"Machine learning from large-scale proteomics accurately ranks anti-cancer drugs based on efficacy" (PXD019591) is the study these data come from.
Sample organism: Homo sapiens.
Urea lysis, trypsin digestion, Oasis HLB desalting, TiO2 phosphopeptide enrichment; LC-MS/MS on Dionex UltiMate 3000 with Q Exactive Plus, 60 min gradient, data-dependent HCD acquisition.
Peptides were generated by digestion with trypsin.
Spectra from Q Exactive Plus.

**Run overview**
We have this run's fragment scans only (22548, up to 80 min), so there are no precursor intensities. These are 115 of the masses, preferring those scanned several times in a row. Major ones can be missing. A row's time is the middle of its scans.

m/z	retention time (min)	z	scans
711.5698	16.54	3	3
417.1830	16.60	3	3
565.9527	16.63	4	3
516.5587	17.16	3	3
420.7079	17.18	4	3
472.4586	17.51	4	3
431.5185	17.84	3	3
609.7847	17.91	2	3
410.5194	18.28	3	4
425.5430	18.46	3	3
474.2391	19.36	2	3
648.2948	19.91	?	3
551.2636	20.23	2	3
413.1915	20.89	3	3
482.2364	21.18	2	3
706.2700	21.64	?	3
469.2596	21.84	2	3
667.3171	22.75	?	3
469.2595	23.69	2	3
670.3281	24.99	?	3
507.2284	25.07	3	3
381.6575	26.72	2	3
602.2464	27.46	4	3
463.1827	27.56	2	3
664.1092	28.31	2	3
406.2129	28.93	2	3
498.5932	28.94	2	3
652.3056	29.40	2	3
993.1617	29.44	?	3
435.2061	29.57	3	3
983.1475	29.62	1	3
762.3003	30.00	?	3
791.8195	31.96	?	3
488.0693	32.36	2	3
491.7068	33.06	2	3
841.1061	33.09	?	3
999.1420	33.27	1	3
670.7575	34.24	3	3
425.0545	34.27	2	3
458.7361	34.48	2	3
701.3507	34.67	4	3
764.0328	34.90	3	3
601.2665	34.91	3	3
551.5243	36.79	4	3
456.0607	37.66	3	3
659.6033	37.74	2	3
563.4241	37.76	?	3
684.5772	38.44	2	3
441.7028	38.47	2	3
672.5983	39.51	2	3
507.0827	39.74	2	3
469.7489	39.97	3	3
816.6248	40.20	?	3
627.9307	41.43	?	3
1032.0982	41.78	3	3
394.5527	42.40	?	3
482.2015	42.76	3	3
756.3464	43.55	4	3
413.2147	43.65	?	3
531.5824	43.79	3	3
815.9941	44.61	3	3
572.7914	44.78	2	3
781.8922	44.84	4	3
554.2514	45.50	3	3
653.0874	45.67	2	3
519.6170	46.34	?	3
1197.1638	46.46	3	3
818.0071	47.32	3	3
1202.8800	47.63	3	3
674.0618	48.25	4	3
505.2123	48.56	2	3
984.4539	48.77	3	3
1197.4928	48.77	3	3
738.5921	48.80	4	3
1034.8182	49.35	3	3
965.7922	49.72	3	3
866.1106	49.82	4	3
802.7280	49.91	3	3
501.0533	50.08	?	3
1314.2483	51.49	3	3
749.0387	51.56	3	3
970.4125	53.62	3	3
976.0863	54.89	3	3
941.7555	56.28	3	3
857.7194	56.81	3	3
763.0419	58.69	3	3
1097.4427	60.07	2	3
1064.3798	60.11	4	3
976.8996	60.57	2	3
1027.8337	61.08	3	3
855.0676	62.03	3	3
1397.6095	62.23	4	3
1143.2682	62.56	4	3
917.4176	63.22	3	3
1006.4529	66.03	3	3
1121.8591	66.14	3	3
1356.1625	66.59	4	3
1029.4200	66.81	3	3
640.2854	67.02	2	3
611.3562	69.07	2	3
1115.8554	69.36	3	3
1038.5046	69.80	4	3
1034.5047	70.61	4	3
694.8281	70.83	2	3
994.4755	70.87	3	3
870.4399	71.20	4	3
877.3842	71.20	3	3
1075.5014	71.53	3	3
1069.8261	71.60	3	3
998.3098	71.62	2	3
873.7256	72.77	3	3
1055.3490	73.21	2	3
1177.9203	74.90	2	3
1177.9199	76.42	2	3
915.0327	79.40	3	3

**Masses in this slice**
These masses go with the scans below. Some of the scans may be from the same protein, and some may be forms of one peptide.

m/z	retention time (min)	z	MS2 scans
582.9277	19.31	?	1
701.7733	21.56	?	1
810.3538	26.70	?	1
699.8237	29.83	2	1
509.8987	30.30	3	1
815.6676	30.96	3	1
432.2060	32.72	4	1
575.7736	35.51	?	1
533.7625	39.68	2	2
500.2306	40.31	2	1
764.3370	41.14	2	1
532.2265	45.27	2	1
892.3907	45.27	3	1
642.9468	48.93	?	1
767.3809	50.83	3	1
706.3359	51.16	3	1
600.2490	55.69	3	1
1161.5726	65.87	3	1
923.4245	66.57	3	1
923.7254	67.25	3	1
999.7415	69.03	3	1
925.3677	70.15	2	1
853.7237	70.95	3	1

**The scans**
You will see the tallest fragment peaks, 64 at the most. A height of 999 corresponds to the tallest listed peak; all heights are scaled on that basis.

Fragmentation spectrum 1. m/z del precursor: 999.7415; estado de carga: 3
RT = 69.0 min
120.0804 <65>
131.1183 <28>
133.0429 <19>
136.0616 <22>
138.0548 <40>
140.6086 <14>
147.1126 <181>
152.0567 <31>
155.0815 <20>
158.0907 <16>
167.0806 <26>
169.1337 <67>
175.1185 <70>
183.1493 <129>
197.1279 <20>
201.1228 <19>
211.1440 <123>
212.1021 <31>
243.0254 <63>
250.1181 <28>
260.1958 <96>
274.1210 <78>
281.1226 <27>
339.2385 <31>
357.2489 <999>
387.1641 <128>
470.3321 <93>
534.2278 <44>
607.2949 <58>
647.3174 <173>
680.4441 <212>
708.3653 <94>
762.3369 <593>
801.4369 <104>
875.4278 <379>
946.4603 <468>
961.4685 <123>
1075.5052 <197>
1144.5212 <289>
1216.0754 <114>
Best match: RDDFLDLAES[+79.9663]PNAS[+79.9663]DTEC[+57.0215]SDEIPLK
Assignment confidence: 65%
Other possibilities: RDDFLDLAES[+79.9663]PNASDT[+79.9663]EC[+57.0215]SDEIPLK (confidence 25%)
Localization is not certain.
Protein: GRAM domain-containing protein 4 (GRAMD4, Q6IC98)
Labelled peaks (first sequence):
  147.1126 y1
  260.1958 y2
  357.2489 y3
  470.3321 y4
  801.4369 y7
  961.4685 y8
  387.1641 b3
  534.2278 b4
  647.3174 b5
  762.3369 b6
  875.4278 b7
  946.4603 b8
  1075.5052 b9
  339.2385 y3-H2O
  1144.5212 b10-H3PO4
  183.1493 internal IP-CO
  211.1440 internal IP
  212.1021 internal PN
  120.0804 imm F
  133.0429 imm C(cam)

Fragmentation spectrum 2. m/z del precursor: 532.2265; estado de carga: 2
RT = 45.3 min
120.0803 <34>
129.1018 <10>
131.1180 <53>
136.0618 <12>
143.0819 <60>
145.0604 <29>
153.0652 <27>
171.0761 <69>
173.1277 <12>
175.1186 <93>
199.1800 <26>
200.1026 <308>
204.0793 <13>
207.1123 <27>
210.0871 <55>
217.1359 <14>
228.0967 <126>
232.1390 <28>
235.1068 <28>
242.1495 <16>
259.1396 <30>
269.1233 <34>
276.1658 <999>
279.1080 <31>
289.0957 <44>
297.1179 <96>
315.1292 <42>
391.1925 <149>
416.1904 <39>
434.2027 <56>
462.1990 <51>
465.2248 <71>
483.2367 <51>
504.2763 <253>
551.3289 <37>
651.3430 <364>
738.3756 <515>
Best match: GST[+79.9663]SFLDTR
Assignment confidence: 55%
Other possibilities: GS[+79.9663]TSFLDTR (confidence 40%)
Localization is not certain.
Protein: Carabin (TBC1D10C, Q8IV04)
Labelled peaks (first sequence):
  175.1186 y1
  276.1658 y2
  391.1925 y3
  504.2763 y4
  651.3430 y5
  738.3756 y6
  145.0604 b2
  259.1396 y2-NH3
  228.0967 b3-H3PO4
  315.1292 b4-H3PO4
  462.1990 b5-H3PO4
  483.2367 precursor-H3PO4 2+
  207.1123 internal SF-CO
  235.1068 internal SF
  120.0803 imm F

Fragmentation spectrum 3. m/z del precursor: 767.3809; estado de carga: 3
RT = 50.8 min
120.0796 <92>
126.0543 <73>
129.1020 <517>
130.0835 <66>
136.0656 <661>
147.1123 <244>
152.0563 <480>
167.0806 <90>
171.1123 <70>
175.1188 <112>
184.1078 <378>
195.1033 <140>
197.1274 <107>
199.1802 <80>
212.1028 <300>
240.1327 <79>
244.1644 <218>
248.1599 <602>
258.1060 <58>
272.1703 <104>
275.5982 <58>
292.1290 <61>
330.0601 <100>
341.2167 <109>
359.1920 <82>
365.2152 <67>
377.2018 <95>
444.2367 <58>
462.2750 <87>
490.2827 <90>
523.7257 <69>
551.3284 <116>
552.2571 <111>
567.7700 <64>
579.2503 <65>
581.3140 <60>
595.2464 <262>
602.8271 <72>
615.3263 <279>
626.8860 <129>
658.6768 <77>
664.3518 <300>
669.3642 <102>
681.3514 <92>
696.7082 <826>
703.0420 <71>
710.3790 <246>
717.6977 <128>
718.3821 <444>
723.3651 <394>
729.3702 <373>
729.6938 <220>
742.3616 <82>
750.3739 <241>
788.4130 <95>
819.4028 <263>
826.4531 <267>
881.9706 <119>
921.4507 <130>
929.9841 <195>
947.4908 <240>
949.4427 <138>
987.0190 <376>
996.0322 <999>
Best match: NPPNQSSNERPPS[+79.9663]LLVIETK
Assignment confidence: 35%
Other possibilities: NPPNQS[+79.9663]SNERPPSLLVIETK (confidence 30%); NPPNQSS[+79.9663]NERPPSLLVIETK (confidence 25%)
Localization is not certain.
Protein: U2 snRNP-associated SURP motif-containing protein (U2SURP, O15042)
Labelled peaks (first sequence):
  147.1123 y1
  248.1599 y2
  377.2018 y3
  490.2827 y4
  788.4130 y13 2+
  212.1028 b2
  129.1020 y1-H2O
  359.1920 y3-H2O
  826.4531 y15-H3PO4 2+
  996.0322 y18-H3PO4 2+
  292.1290 b3-NH3
  184.1078 a2

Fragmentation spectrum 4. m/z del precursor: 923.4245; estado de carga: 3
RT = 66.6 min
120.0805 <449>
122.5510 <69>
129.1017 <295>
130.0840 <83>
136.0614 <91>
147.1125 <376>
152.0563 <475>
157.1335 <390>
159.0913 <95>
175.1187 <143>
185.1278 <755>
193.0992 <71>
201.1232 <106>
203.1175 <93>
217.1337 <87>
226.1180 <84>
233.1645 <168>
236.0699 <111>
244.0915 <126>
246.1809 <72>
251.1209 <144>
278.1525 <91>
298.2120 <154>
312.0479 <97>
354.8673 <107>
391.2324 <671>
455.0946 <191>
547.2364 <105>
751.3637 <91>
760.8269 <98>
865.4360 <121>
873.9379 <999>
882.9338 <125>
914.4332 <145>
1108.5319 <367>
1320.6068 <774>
Best match: ALLFS[+79.9663]NNTQELHPDPFQTEDPFK
Assignment confidence: 75%
Other possibilities: ALLFSNNT[+79.9663]QELHPDPFQTEDPFK (confidence 15%)
Localization is not certain.
Protein: Epidermal growth factor receptor substrate 15-like 1 (EPS15L1, Q9UBC2)
Labelled peaks (first sequence):
  147.1125 y1
  391.2324 y3
  1108.5319 y9
  1320.6068 y11
  914.4332 y15 2+
  185.1278 b2
  298.2120 b3
  129.1017 y1-H2O
  130.0840 y1-NH3
  157.1335 a2
  120.0805 imm F

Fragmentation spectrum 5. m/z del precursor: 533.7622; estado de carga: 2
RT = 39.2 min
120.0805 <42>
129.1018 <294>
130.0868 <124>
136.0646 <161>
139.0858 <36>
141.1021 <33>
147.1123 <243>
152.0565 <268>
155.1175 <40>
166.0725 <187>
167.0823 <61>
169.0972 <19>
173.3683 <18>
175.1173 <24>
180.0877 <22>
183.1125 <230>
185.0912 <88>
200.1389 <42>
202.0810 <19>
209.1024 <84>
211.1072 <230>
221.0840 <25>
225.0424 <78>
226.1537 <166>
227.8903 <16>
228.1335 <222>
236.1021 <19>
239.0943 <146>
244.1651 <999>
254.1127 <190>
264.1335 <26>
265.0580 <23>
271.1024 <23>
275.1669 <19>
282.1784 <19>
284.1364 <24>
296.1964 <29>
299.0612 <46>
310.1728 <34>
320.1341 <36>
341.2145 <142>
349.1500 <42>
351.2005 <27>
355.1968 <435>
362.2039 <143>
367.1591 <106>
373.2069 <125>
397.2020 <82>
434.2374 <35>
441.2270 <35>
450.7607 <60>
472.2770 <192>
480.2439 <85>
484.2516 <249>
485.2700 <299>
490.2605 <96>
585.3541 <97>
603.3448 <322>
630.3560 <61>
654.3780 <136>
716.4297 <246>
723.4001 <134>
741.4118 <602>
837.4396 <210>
Best match: LNSS[+79.9663]IVEPK
Assignment confidence: 85%
Other possibilities: LNS[+79.9663]SIVEPK (confidence 15%)
Localization is not certain.
Protein: Nuclear factor NF-kappa-B p100 subunit (NFKB2, Q00653)
Labelled peaks (first sequence):
  147.1123 y1
  244.1651 y2
  373.2069 y3
  472.2770 y4
  585.3541 y5
  228.1335 b2
  129.1018 y1-H2O
  130.0868 y1-NH3
  226.1537 y2-H2O
  355.1968 y3-H2O
  654.3780 y6-H3PO4
  741.4118 y7-H3PO4
  211.1072 b2-NH3
  200.1389 a2
  202.0810 internal NS

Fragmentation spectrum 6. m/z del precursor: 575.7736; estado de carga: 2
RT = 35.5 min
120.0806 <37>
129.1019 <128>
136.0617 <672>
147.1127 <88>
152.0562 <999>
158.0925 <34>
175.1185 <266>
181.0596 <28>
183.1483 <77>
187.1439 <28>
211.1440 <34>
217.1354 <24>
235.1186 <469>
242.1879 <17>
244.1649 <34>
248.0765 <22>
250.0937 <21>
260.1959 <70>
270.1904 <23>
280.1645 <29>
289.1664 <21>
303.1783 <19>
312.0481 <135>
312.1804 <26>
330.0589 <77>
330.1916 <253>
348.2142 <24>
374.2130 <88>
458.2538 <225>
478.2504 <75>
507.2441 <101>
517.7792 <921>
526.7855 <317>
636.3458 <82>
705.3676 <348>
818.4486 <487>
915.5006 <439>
Best match: HPLS[+79.9663]YVAQR
Assignment confidence: 99%
Other possibilities: none in contention
Protein: V-type immunoglobulin domain-containing suppressor of T-cell activation (VSIR, Q9H7M9)
Labelled peaks:
  175.1185 y1
  303.1783 y2
  374.2130 y3
  636.3458 y5
  507.2441 y8 2+
  235.1186 b2
  158.0925 y1-NH3
  705.3676 y6-H3PO4
  818.4486 y7-H3PO4
  915.5006 y8-H3PO4
  458.2538 y8-H3PO4 2+
  330.1916 b3-H2O
  526.7855 precursor-H3PO4 2+
  183.1483 internal PL-CO
  211.1440 internal PL

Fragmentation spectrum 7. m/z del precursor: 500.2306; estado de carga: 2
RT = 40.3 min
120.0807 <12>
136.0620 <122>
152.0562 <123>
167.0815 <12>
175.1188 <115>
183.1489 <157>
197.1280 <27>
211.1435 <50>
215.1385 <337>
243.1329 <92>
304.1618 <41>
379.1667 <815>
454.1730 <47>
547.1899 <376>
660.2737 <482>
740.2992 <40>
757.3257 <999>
Best match: LEPLY[+79.9663]ER
Assignment confidence: 99%
Other possibilities: none in contention
Protein: CCAAT/enhancer-binding protein alpha (CEBPA, P49715)
Labelled peaks:
  175.1188 y1
  304.1618 y2
  547.1899 y3
  660.2737 y4
  757.3257 y5
  379.1667 y5 2+
  243.1329 b2
  740.2992 y5-NH3
  215.1385 a2
  183.1489 internal PL-CO
  211.1435 internal PL
  454.1730 internal PLY[+79.9663]

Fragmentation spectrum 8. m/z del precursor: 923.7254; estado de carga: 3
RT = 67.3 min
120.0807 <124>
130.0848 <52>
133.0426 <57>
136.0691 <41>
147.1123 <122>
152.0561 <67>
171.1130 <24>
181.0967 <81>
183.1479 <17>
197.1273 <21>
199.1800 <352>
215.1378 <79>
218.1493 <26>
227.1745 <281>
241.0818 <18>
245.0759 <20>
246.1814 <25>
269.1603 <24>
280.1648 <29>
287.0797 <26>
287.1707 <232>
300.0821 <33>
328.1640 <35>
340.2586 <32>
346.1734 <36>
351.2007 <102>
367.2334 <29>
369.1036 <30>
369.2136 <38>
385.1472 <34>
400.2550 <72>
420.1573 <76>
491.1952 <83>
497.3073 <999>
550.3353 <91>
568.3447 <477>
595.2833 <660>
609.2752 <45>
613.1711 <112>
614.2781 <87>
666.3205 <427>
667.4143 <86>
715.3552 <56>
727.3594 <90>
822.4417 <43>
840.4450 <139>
Best match: LILTDSGS[+79.9663]APTFC[+57.0215]SDDEDVAPLS[+79.9663]AK
Assignment confidence: 25%
Other possibilities: LILTDS[+79.9663]GSAPTFC[+57.0215]SDDEDVAPLS[+79.9663]AK (confidence 25%); LILT[+79.9663]DSGSAPTFC[+57.0215]SDDEDVAPLS[+79.9663]AK (confidence 20%); LILTDSGSAPTFC[+57.0215]S[+79.9663]DDEDVAPLS[+79.9663]AK (confidence 10%)
Localization is not certain.
Protein: Protein FAM193A (FAM193A, P78312)
Labelled peaks (first sequence):
  147.1123 y1
  218.1493 y2
  385.1472 y3
  595.2833 y5
  666.3205 y6
  227.1745 b2
  340.2586 b3
  130.0848 y1-NH3
  287.1707 y3-H3PO4
  400.2550 y4-H3PO4
  497.3073 y5-H3PO4
  568.3447 y6-H3PO4
  667.4143 y7-H3PO4
  840.4450 b9-H3PO4
  199.1800 a2
  171.1130 internal VA
  197.1273 internal LT-H2O
  215.1378 internal LT
  245.0759 internal DE
  328.1640 internal PTF-H2O
  346.1734 internal PTF
  120.0807 imm F
  133.0426 imm C(cam)

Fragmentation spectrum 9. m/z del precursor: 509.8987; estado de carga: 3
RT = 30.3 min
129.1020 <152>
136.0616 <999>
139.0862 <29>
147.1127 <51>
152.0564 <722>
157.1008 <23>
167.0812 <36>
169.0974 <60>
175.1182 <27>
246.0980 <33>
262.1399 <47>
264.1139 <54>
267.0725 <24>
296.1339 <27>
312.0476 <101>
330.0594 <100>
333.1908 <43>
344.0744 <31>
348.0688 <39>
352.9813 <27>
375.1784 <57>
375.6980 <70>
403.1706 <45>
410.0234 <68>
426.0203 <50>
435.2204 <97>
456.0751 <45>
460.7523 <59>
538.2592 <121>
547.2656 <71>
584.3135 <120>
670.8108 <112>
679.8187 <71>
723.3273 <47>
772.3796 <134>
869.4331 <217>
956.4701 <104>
Best match: VS[+79.9663]PAHSPPENGLDK
Assignment confidence: 99%
Other possibilities: none in contention
Protein: Transducin-like enhancer protein 3 (TLE3, Q04726)
Labelled peaks:
  147.1127 y1
  262.1399 y2
  772.3796 y7
  869.4331 y8
  435.2204 y8 2+
  956.4701 y9
  547.2656 y10 2+
  267.0725 b2
  129.1020 y1-H2O
  538.2592 y10-H2O 2+
  169.0974 b2-H3PO4
  296.1339 internal AHS

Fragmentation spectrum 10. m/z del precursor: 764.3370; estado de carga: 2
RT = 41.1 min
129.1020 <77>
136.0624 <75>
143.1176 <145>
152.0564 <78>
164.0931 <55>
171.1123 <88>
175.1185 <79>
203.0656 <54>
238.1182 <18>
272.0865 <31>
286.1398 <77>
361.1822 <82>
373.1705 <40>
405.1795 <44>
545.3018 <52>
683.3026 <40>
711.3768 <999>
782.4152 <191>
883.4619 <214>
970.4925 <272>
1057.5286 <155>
Best match: GLDSSSTAPS[+79.9663]ALGER
Assignment confidence: 99%
Other possibilities: none in contention
Protein: Period circadian protein homolog 1 (PER1, O15534)
Labelled peaks:
  175.1185 y1
  361.1822 y3
  545.3018 y5
  405.1795 y7 2+
  171.1123 b2
  286.1398 b3
  373.1705 b4
  711.3768 y7-H3PO4
  782.4152 y8-H3PO4
  883.4619 y9-H3PO4
  970.4925 y10-H3PO4
  1057.5286 y11-H3PO4
  143.1176 a2
  203.0656 internal DS

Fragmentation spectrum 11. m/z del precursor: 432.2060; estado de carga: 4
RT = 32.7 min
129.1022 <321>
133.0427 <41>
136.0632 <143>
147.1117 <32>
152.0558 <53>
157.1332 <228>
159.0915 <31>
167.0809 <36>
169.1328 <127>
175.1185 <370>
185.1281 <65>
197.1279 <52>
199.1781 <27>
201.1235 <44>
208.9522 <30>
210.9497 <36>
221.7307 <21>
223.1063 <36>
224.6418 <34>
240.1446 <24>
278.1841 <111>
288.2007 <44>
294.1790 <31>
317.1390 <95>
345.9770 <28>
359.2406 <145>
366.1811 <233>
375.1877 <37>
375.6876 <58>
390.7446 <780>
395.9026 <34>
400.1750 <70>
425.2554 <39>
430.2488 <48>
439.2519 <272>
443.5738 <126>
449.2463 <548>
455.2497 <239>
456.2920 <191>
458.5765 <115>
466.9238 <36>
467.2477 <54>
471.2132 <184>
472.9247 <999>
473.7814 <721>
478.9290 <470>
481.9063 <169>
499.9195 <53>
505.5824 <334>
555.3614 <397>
Best match: LAC[+57.0215]RT[+79.9663]PS[+79.9663]PARPALR
Assignment confidence: 99%
Other possibilities: none in contention
Protein: DNA replication factor Cdt1 (CDT1, Q9H211)
Labelled peaks:
  175.1185 y1
  288.2007 y2
  359.2406 y3
  456.2920 y4
  390.7446 y7 2+
  185.1281 b2
  425.2554 y8-H3PO4 2+
  473.7814 y9-H3PO4 2+
  157.1332 a2
  133.0427 imm C(cam)

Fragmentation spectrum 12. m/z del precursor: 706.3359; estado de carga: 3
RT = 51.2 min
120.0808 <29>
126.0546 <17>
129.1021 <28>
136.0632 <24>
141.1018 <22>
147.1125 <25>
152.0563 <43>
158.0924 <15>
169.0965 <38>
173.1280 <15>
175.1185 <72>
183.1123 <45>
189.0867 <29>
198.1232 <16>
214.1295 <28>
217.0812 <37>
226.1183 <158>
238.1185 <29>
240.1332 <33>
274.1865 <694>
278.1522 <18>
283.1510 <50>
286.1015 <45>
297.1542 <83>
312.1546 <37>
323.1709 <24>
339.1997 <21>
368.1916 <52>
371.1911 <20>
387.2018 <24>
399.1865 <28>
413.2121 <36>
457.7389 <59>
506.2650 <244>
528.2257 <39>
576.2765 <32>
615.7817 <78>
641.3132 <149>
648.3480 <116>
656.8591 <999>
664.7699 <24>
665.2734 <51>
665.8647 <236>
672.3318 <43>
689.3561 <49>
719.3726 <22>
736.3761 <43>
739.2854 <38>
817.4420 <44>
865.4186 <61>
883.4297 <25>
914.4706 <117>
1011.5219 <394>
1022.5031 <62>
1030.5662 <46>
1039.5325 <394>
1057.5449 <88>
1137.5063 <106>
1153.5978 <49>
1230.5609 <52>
Best match: SES[+79.9663]LELPQAAPPQIYHEK
Assignment confidence: 85%
Other possibilities: S[+79.9663]ESLELPQAAPPQIYHEK (confidence 15%)
Localization is not certain.
Protein: Josephin-1 (JOSD1, Q15040)
Labelled peaks (first sequence):
  147.1125 y1
  413.2121 y3
  576.2765 y4
  689.3561 y5
  914.4706 y7
  457.7389 y7 2+
  1011.5219 y8
  506.2650 y8 2+
  1153.5978 y10
  217.0812 b2
  739.2854 b6
  129.1021 y1-H2O
  672.3318 y5-NH3
  286.1015 b3-H3PO4
  399.1865 b4-H3PO4
  528.2257 b5-H3PO4
  641.3132 b6-H3PO4
  189.0867 a2
  240.1332 internal AAP
  297.1542 internal PQA
  323.1709 internal PPQ
  339.1997 internal LPQ
  368.1916 internal PQAA
  736.3761 internal PPQIYH

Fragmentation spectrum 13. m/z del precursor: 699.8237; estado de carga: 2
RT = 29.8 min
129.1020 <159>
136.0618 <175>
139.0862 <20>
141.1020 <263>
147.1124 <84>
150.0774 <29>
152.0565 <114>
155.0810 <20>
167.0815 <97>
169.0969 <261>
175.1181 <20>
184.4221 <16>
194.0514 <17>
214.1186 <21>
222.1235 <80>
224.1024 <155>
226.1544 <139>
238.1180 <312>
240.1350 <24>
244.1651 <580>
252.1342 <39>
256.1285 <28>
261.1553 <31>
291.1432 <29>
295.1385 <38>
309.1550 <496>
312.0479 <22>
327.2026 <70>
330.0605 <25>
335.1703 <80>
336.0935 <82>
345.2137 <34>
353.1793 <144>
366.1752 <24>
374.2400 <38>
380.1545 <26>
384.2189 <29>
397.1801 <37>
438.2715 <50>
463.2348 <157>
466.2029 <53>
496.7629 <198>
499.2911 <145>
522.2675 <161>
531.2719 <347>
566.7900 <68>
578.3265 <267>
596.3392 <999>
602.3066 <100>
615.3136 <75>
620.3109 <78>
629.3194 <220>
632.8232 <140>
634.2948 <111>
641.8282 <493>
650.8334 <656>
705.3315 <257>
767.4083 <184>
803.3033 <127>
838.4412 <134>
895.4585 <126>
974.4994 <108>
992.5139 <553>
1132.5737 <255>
Best match: APAS[+79.9663]PGAGNPPGTPK
Assignment confidence: 99%
Other possibilities: none in contention
Protein: Zinc finger protein 608 (ZNF608, Q9ULD9)
Labelled peaks:
  147.1124 y1
  244.1651 y2
  345.2137 y3
  499.2911 y5
  596.3392 y6
  767.4083 y8
  838.4412 y9
  895.4585 y10
  992.5139 y11
  496.7629 y11 2+
  169.0969 b2
  240.1350 b3
  803.3033 b9
  129.1020 y1-H2O
  226.1544 y2-H2O
  327.2026 y3-H2O
  384.2189 y4-H2O
  578.3265 y6-H2O
  974.4994 y11-H2O
  531.2719 y12-H3PO4 2+
  1132.5737 y13-H3PO4
  566.7900 y13-H3PO4 2+
  615.3136 y14-H3PO4 2+
  222.1235 b3-H2O
  309.1550 b4-H3PO4
  463.2348 b6-H3PO4
  705.3315 b9-H3PO4
  141.1020 a2
  650.8334 precursor-H3PO4 2+
  155.0810 internal PG
  238.1180 internal PGT-H2O
  252.1342 internal PPG
  256.1285 internal PGT
  336.0935 internal PAS[+79.9663]
  353.1793 internal PPGT
  366.1752 internal GNPP
  397.1801 internal PGAGN

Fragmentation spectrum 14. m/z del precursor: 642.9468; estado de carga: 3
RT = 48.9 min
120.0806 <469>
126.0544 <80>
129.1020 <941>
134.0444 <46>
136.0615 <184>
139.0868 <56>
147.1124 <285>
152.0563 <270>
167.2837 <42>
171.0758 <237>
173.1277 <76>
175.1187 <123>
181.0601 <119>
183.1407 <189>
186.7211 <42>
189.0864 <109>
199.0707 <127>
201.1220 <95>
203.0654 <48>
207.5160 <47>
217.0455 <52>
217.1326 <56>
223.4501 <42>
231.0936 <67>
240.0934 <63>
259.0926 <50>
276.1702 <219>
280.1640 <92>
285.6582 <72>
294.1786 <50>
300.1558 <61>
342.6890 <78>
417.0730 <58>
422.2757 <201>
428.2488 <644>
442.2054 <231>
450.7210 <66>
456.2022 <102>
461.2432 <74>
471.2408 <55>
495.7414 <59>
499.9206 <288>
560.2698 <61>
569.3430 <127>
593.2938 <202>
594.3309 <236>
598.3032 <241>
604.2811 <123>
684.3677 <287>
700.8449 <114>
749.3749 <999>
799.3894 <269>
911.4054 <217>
Best match: ESDPFRGS[+79.9663]ATDDFFKK
Assignment confidence: 85%
Other possibilities: ESDPFRGSAT[+79.9663]DDFFKK (confidence 10%)
Localization is not certain.
Protein: Epidermal growth factor receptor substrate 15-like 1 (EPS15L1, Q9UBC2)
Labelled peaks (first sequence):
  147.1124 y1
  422.2757 y3
  569.3430 y4
  684.3677 y5
  342.6890 y5 2+
  799.3894 y6
  450.7210 y7 2+
  129.1020 y1-H2O
  700.8449 y12-H3PO4 2+
  749.3749 y13-H3PO4 2+
  199.0707 b2-H2O
  189.0864 a2
  120.0806 imm F

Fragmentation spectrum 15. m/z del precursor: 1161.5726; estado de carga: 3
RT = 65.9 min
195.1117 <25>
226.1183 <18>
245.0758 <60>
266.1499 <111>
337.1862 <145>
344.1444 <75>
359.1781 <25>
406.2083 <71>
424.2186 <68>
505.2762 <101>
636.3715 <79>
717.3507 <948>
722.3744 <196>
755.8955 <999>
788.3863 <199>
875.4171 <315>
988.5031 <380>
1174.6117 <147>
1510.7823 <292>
Best match: DEVVS[+79.9663]PLPSALQGPSGSLSAPPAASVISAPPSSSSR
Assignment confidence: 70%
Other possibilities: DEVVSPLPSALQGPSGS[+79.9663]LSAPPAASVISAPPSSSSR (confidence 5%); DEVVSPLPSALQGPS[+79.9663]GSLSAPPAASVISAPPSSSSR (confidence 5%)
Localization is not certain.
Protein: 7SK snRNA methylphosphate capping enzyme (MEPCE, Q7L2J0), if the peptide is right
Labelled peaks (first sequence):
  717.3507 y7
  359.1781 y7 2+
  788.3863 y8
  875.4171 y9
  988.5031 y10
  1174.6117 y12
  1510.7823 y16
  755.8955 y16 2+
  245.0758 b2
  344.1444 b3
  722.3744 b7-H3PO4
  195.1117 internal PP
  266.1499 internal APP
  337.1862 internal APPA
  424.2186 internal PPAAS

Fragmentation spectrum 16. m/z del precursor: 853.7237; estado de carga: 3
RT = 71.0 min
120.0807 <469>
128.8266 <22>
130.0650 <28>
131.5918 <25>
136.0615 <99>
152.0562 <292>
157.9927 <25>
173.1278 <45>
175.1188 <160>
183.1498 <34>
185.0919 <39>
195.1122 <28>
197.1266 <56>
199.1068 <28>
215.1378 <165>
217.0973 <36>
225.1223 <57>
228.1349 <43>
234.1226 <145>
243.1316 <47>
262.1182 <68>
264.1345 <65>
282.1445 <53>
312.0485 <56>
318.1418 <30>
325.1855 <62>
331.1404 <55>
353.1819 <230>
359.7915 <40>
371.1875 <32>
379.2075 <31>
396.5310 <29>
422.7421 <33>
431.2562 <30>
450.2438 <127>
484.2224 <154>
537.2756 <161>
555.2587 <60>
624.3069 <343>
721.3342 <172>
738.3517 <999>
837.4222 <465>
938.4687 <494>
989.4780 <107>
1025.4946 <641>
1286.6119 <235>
Best match: ELGAMAFS[+79.9663]TTAINFSTVNSSAGFR
Assignment confidence: 55%
Other possibilities: ELGAMAFSTT[+79.9663]AINFSTVNSSAGFR (confidence 25%); ELGAMAFST[+79.9663]TAINFSTVNSSAGFR (confidence 20%)
Localization is not certain.
Protein: Girdin (CCDC88A, Q3V6T2)
Labelled peaks (first sequence):
  175.1188 y1
  379.2075 y3
  450.2438 y4
  537.2756 y5
  624.3069 y6
  738.3517 y7
  837.4222 y8
  938.4687 y9
  1025.4946 y10
  1286.6119 y12
  243.1316 b2
  371.1875 b4
  721.3342 y7-NH3
  225.1223 b2-H2O
  282.1445 b3-H2O
  353.1819 b4-H2O
  484.2224 b5-H2O
  555.2587 b6-H2O
  215.1378 a2
  228.1349 internal IN
  234.1226 internal NF-CO
  262.1182 internal NF
  331.1404 internal GAMA
  120.0807 imm F

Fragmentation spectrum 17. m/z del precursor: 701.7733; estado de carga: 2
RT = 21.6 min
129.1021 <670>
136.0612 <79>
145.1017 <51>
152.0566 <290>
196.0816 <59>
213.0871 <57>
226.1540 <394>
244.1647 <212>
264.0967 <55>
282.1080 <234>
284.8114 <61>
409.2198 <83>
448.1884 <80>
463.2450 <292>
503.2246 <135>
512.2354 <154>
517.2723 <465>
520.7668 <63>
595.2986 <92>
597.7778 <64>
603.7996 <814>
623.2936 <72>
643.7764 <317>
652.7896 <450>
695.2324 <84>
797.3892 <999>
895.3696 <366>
Best match: KPS[+79.9663]GDS[+79.9663]QPSSPR
Assignment confidence: 20%
Other possibilities: KPSGDS[+79.9663]QPSS[+79.9663]PR (confidence 10%); KPS[+79.9663]GDSQPSS[+79.9663]PR (confidence 5%); KPSGDSQPS[+79.9663]S[+79.9663]PR (confidence 5%)
Localization is not certain.
Protein: Rho GTPase-activating protein 39 (ARHGAP39, Q9C0H5), if the peptide is right
Labelled peaks (first sequence):
  226.1540 b2
  652.7896 precursor-H3PO4 2+

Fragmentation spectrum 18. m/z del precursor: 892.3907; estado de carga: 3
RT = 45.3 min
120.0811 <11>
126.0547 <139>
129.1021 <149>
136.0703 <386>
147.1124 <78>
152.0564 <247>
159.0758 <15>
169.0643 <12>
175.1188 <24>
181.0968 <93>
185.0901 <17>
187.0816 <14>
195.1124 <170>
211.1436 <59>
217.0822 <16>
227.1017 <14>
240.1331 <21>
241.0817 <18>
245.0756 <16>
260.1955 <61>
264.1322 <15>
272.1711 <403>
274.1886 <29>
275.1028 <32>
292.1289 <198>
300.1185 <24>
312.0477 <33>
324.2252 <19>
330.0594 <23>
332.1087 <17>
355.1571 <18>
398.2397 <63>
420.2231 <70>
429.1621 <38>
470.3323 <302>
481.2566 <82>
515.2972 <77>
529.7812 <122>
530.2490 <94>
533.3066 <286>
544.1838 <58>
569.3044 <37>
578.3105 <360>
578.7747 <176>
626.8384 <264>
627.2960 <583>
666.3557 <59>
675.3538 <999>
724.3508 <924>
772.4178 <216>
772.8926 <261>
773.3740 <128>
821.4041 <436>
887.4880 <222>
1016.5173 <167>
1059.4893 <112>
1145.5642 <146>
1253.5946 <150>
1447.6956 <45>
Best match: YQKLPSDEDES[+79.9663]GTEESDNTPLLK
Assignment confidence: 45%
Other possibilities: YQKLPS[+79.9663]DEDESGTEESDNTPLLK (confidence 40%); YQKLPSDEDESGT[+79.9663]EESDNTPLLK (confidence 5%)
Localization is not certain.
Protein: Kinase D-interacting substrate of 220 kDa (KIDINS220, Q9ULH0)
Labelled peaks (first sequence):
  147.1124 y1
  260.1955 y2
  470.3323 y4
  887.4880 y8
  1016.5173 y9
  1145.5642 y10
  292.1289 b2
  420.2231 b3
  533.3066 b4
  129.1021 y1-H2O
  275.1028 b2-NH3
  515.2972 b4-H2O
  264.1322 a2

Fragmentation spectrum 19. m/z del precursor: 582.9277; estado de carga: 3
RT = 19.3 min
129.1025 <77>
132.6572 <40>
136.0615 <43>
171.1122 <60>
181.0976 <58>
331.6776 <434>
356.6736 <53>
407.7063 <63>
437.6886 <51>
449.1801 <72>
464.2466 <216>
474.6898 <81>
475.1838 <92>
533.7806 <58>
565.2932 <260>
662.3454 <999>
Best match: KRDS[+79.9663]DAGSSTPTTSTR
Assignment confidence: 45%
Other possibilities: KRDSDAGS[+79.9663]STPTTSTR (confidence 20%); KRDSDAGSST[+79.9663]PTTSTR (confidence 15%); KRDSDAGSS[+79.9663]TPTTSTR (confidence 10%)
Localization is not certain.
Protein: SWI/SNF-related matrix-associated actin-dependent regulator of chromatin subfamily A member 4 (SMARCA4, P51532)
Labelled peaks (first sequence):
  464.2466 y4
  565.2932 y5
  662.3454 y6
  331.6776 y6 2+
  449.1801 b8 2+
  356.6736 b7-H3PO4 2+

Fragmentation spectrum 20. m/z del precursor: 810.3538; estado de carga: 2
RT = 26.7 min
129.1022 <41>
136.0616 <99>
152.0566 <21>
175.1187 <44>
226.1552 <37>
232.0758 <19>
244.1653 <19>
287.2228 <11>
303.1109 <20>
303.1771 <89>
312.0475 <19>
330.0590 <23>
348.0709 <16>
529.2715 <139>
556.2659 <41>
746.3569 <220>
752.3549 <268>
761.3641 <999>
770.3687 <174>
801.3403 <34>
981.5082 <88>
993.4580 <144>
Best match: C[+57.0215]AAPRPPSSS[+79.9663]PEQR
Assignment confidence: 75%
Other possibilities: C[+57.0215]AAPRPPS[+79.9663]SSPEQR (confidence 10%); C[+57.0215]AAPRPPSS[+79.9663]SPEQR (confidence 5%)
Localization is not certain.
Protein: Serine/threonine-protein phosphatase 6 regulatory subunit 3 (PPP6R3, Q5H9R7)
Labelled peaks (first sequence):
  175.1187 y1
  303.1771 y2
  529.2715 y4
  232.0758 b2
  303.1109 b3
  556.2659 b5
  993.4580 b10-H3PO4
  761.3641 precursor-H3PO4 2+
  801.3403 precursor-H2O 2+

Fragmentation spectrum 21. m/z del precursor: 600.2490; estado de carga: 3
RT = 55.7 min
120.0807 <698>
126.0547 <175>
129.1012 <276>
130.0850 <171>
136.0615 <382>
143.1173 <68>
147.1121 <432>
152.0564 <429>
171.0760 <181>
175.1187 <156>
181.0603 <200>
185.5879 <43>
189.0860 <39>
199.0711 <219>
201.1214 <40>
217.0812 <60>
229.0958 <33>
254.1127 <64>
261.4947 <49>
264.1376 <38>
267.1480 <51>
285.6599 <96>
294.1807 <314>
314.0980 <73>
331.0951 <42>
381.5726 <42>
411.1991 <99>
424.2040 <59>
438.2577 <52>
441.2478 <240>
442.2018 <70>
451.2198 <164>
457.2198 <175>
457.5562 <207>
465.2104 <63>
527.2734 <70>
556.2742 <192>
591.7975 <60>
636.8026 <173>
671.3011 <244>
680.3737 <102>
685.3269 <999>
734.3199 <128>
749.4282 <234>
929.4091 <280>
Against scan 14, the neutral mass is about 128.09 Da lighter. Recurring here: that scan's y1. Shifted by that mass: scan 14's y3 to 294.1807 (y2 here), y4 to 441.2478 (y3 here), y5 to 556.2742 (y4 here), y6 to 671.3011 (y5 here).
Best match: ESDPFRGS[+79.9663]ATDDFFK
Assignment confidence: 95%
Other possibilities: none in contention
Protein: Epidermal growth factor receptor substrate 15-like 1 (EPS15L1, Q9UBC2)
Labelled peaks:
  147.1121 y1
  294.1807 y2
  441.2478 y3
  556.2742 y4
  671.3011 y5
  734.3199 y12 2+
  217.0812 b2
  129.1012 y1-H2O
  130.0850 y1-NH3
  636.8026 y11-H3PO4 2+
  685.3269 y12-H3PO4 2+
  199.0711 b2-H2O
  314.0980 b3-H2O
  929.4091 b9-H3PO4
  465.2104 b9-H3PO4 2+
  189.0860 a2
  120.0807 imm F

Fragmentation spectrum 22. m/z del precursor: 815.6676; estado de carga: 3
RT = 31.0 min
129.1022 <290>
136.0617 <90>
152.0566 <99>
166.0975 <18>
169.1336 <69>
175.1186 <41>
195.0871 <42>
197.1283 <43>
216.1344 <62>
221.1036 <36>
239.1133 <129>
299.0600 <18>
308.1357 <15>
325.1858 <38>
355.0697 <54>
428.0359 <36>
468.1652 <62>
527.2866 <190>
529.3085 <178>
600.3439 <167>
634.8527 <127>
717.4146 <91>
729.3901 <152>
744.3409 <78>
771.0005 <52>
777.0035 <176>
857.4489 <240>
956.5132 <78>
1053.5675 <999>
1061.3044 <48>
Best match: HTS[+79.9663]C[+57.0215]S[+79.9663]SAGNDSKPVQEAPSVAR
Assignment confidence: 40%
Other possibilities: HTS[+79.9663]C[+57.0215]SS[+79.9663]AGNDSKPVQEAPSVAR (confidence 35%); HTSC[+57.0215]S[+79.9663]S[+79.9663]AGNDSKPVQEAPSVAR (confidence 10%)
Localization is not certain.
Protein: Stromal interaction molecule 2 (STIM2, Q9P246)
Labelled peaks (first sequence):
  175.1186 y1
  529.3085 y5
  600.3439 y6
  729.3901 y7
  857.4489 y8
  956.5132 y9
  1053.5675 y10
  527.2866 y10 2+
  634.8527 y12 2+
  239.1133 b2
  221.1036 b2-H2O
  308.1357 b3-H3PO4
  468.1652 b4-H3PO4
  169.1336 internal PV-CO
  197.1283 internal PV
  216.1344 internal SK
  325.1858 internal PVQ

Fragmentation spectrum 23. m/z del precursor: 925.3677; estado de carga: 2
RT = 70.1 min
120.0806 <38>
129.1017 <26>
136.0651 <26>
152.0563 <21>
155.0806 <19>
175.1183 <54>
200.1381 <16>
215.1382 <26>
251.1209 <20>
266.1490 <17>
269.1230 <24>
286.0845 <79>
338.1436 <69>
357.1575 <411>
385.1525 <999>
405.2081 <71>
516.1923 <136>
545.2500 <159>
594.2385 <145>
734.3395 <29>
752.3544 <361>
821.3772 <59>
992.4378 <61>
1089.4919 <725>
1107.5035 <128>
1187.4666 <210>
Best match: not identified

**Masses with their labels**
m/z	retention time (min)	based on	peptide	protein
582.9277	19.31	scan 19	KRDS[+79.9663]DAGSSTPTTSTR (site uncertain)	SMARCA4
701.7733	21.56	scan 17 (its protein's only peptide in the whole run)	KPS[+79.9663]GDS[+79.9663]QPSSPR (only a guess)	ARHGAP39, if the peptide is right (rests on one peptide)
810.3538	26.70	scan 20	C[+57.0215]AAPRPPSSS[+79.9663]PEQR (site uncertain)	PPP6R3
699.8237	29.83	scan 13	APAS[+79.9663]PGAGNPPGTPK	ZNF608
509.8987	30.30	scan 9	VS[+79.9663]PAHSPPENGLDK	TLE3
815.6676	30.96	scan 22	HTS[+79.9663]C[+57.0215]S[+79.9663]SAGNDSKPVQEAPSVAR (site uncertain)	STIM2
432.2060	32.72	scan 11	LAC[+57.0215]RT[+79.9663]PS[+79.9663]PARPALR	CDT1
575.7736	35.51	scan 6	HPLS[+79.9663]YVAQR	VSIR
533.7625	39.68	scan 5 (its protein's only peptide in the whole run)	LNSS[+79.9663]IVEPK (site uncertain)	NFKB2 (rests on one peptide)
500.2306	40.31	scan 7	LEPLY[+79.9663]ER	CEBPA
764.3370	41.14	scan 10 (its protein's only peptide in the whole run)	GLDSSSTAPS[+79.9663]ALGER	PER1 (rests on one peptide)
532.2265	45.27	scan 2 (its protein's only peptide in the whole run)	GST[+79.9663]SFLDTR (site uncertain)	TBC1D10C (rests on one peptide)
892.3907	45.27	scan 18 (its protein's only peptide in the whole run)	YQKLPSDEDES[+79.9663]GTEESDNTPLLK (site uncertain)	KIDINS220 (rests on one peptide)
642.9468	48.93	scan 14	ESDPFRGS[+79.9663]ATDDFFKK (site uncertain)	EPS15L1
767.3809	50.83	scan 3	NPPNQSSNERPPS[+79.9663]LLVIETK (site uncertain)	U2SURP
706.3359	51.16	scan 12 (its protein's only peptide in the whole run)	SES[+79.9663]LELPQAAPPQIYHEK (site uncertain)	JOSD1 (rests on one peptide)
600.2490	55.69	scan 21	ESDPFRGS[+79.9663]ATDDFFK	EPS15L1
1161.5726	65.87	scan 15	DEVVS[+79.9663]PLPSALQGPSGSLSAPPAASVISAPPSSSSR (uncertain)	MEPCE, if the peptide is right
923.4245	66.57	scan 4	ALLFS[+79.9663]NNTQELHPDPFQTEDPFK (site uncertain)	EPS15L1
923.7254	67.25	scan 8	LILTDSGS[+79.9663]APTFC[+57.0215]SDDEDVAPLS[+79.9663]AK (site uncertain)	FAM193A
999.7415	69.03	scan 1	RDDFLDLAES[+79.9663]PNAS[+79.9663]DTEC[+57.0215]SDEIPLK (site uncertain)	GRAMD4
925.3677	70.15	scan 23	unknown	-
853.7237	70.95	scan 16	ELGAMAFS[+79.9663]TTAINFSTVNSSAGFR (site uncertain)	CCDC88A

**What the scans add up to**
- Scans 4, 14 and 21: 3 peptides of Epidermal growth factor receptor substrate 15-like 1 (EPS15L1, Q9UBC2). These scans cover residues 605-627 and 665-680 of its 864 residues.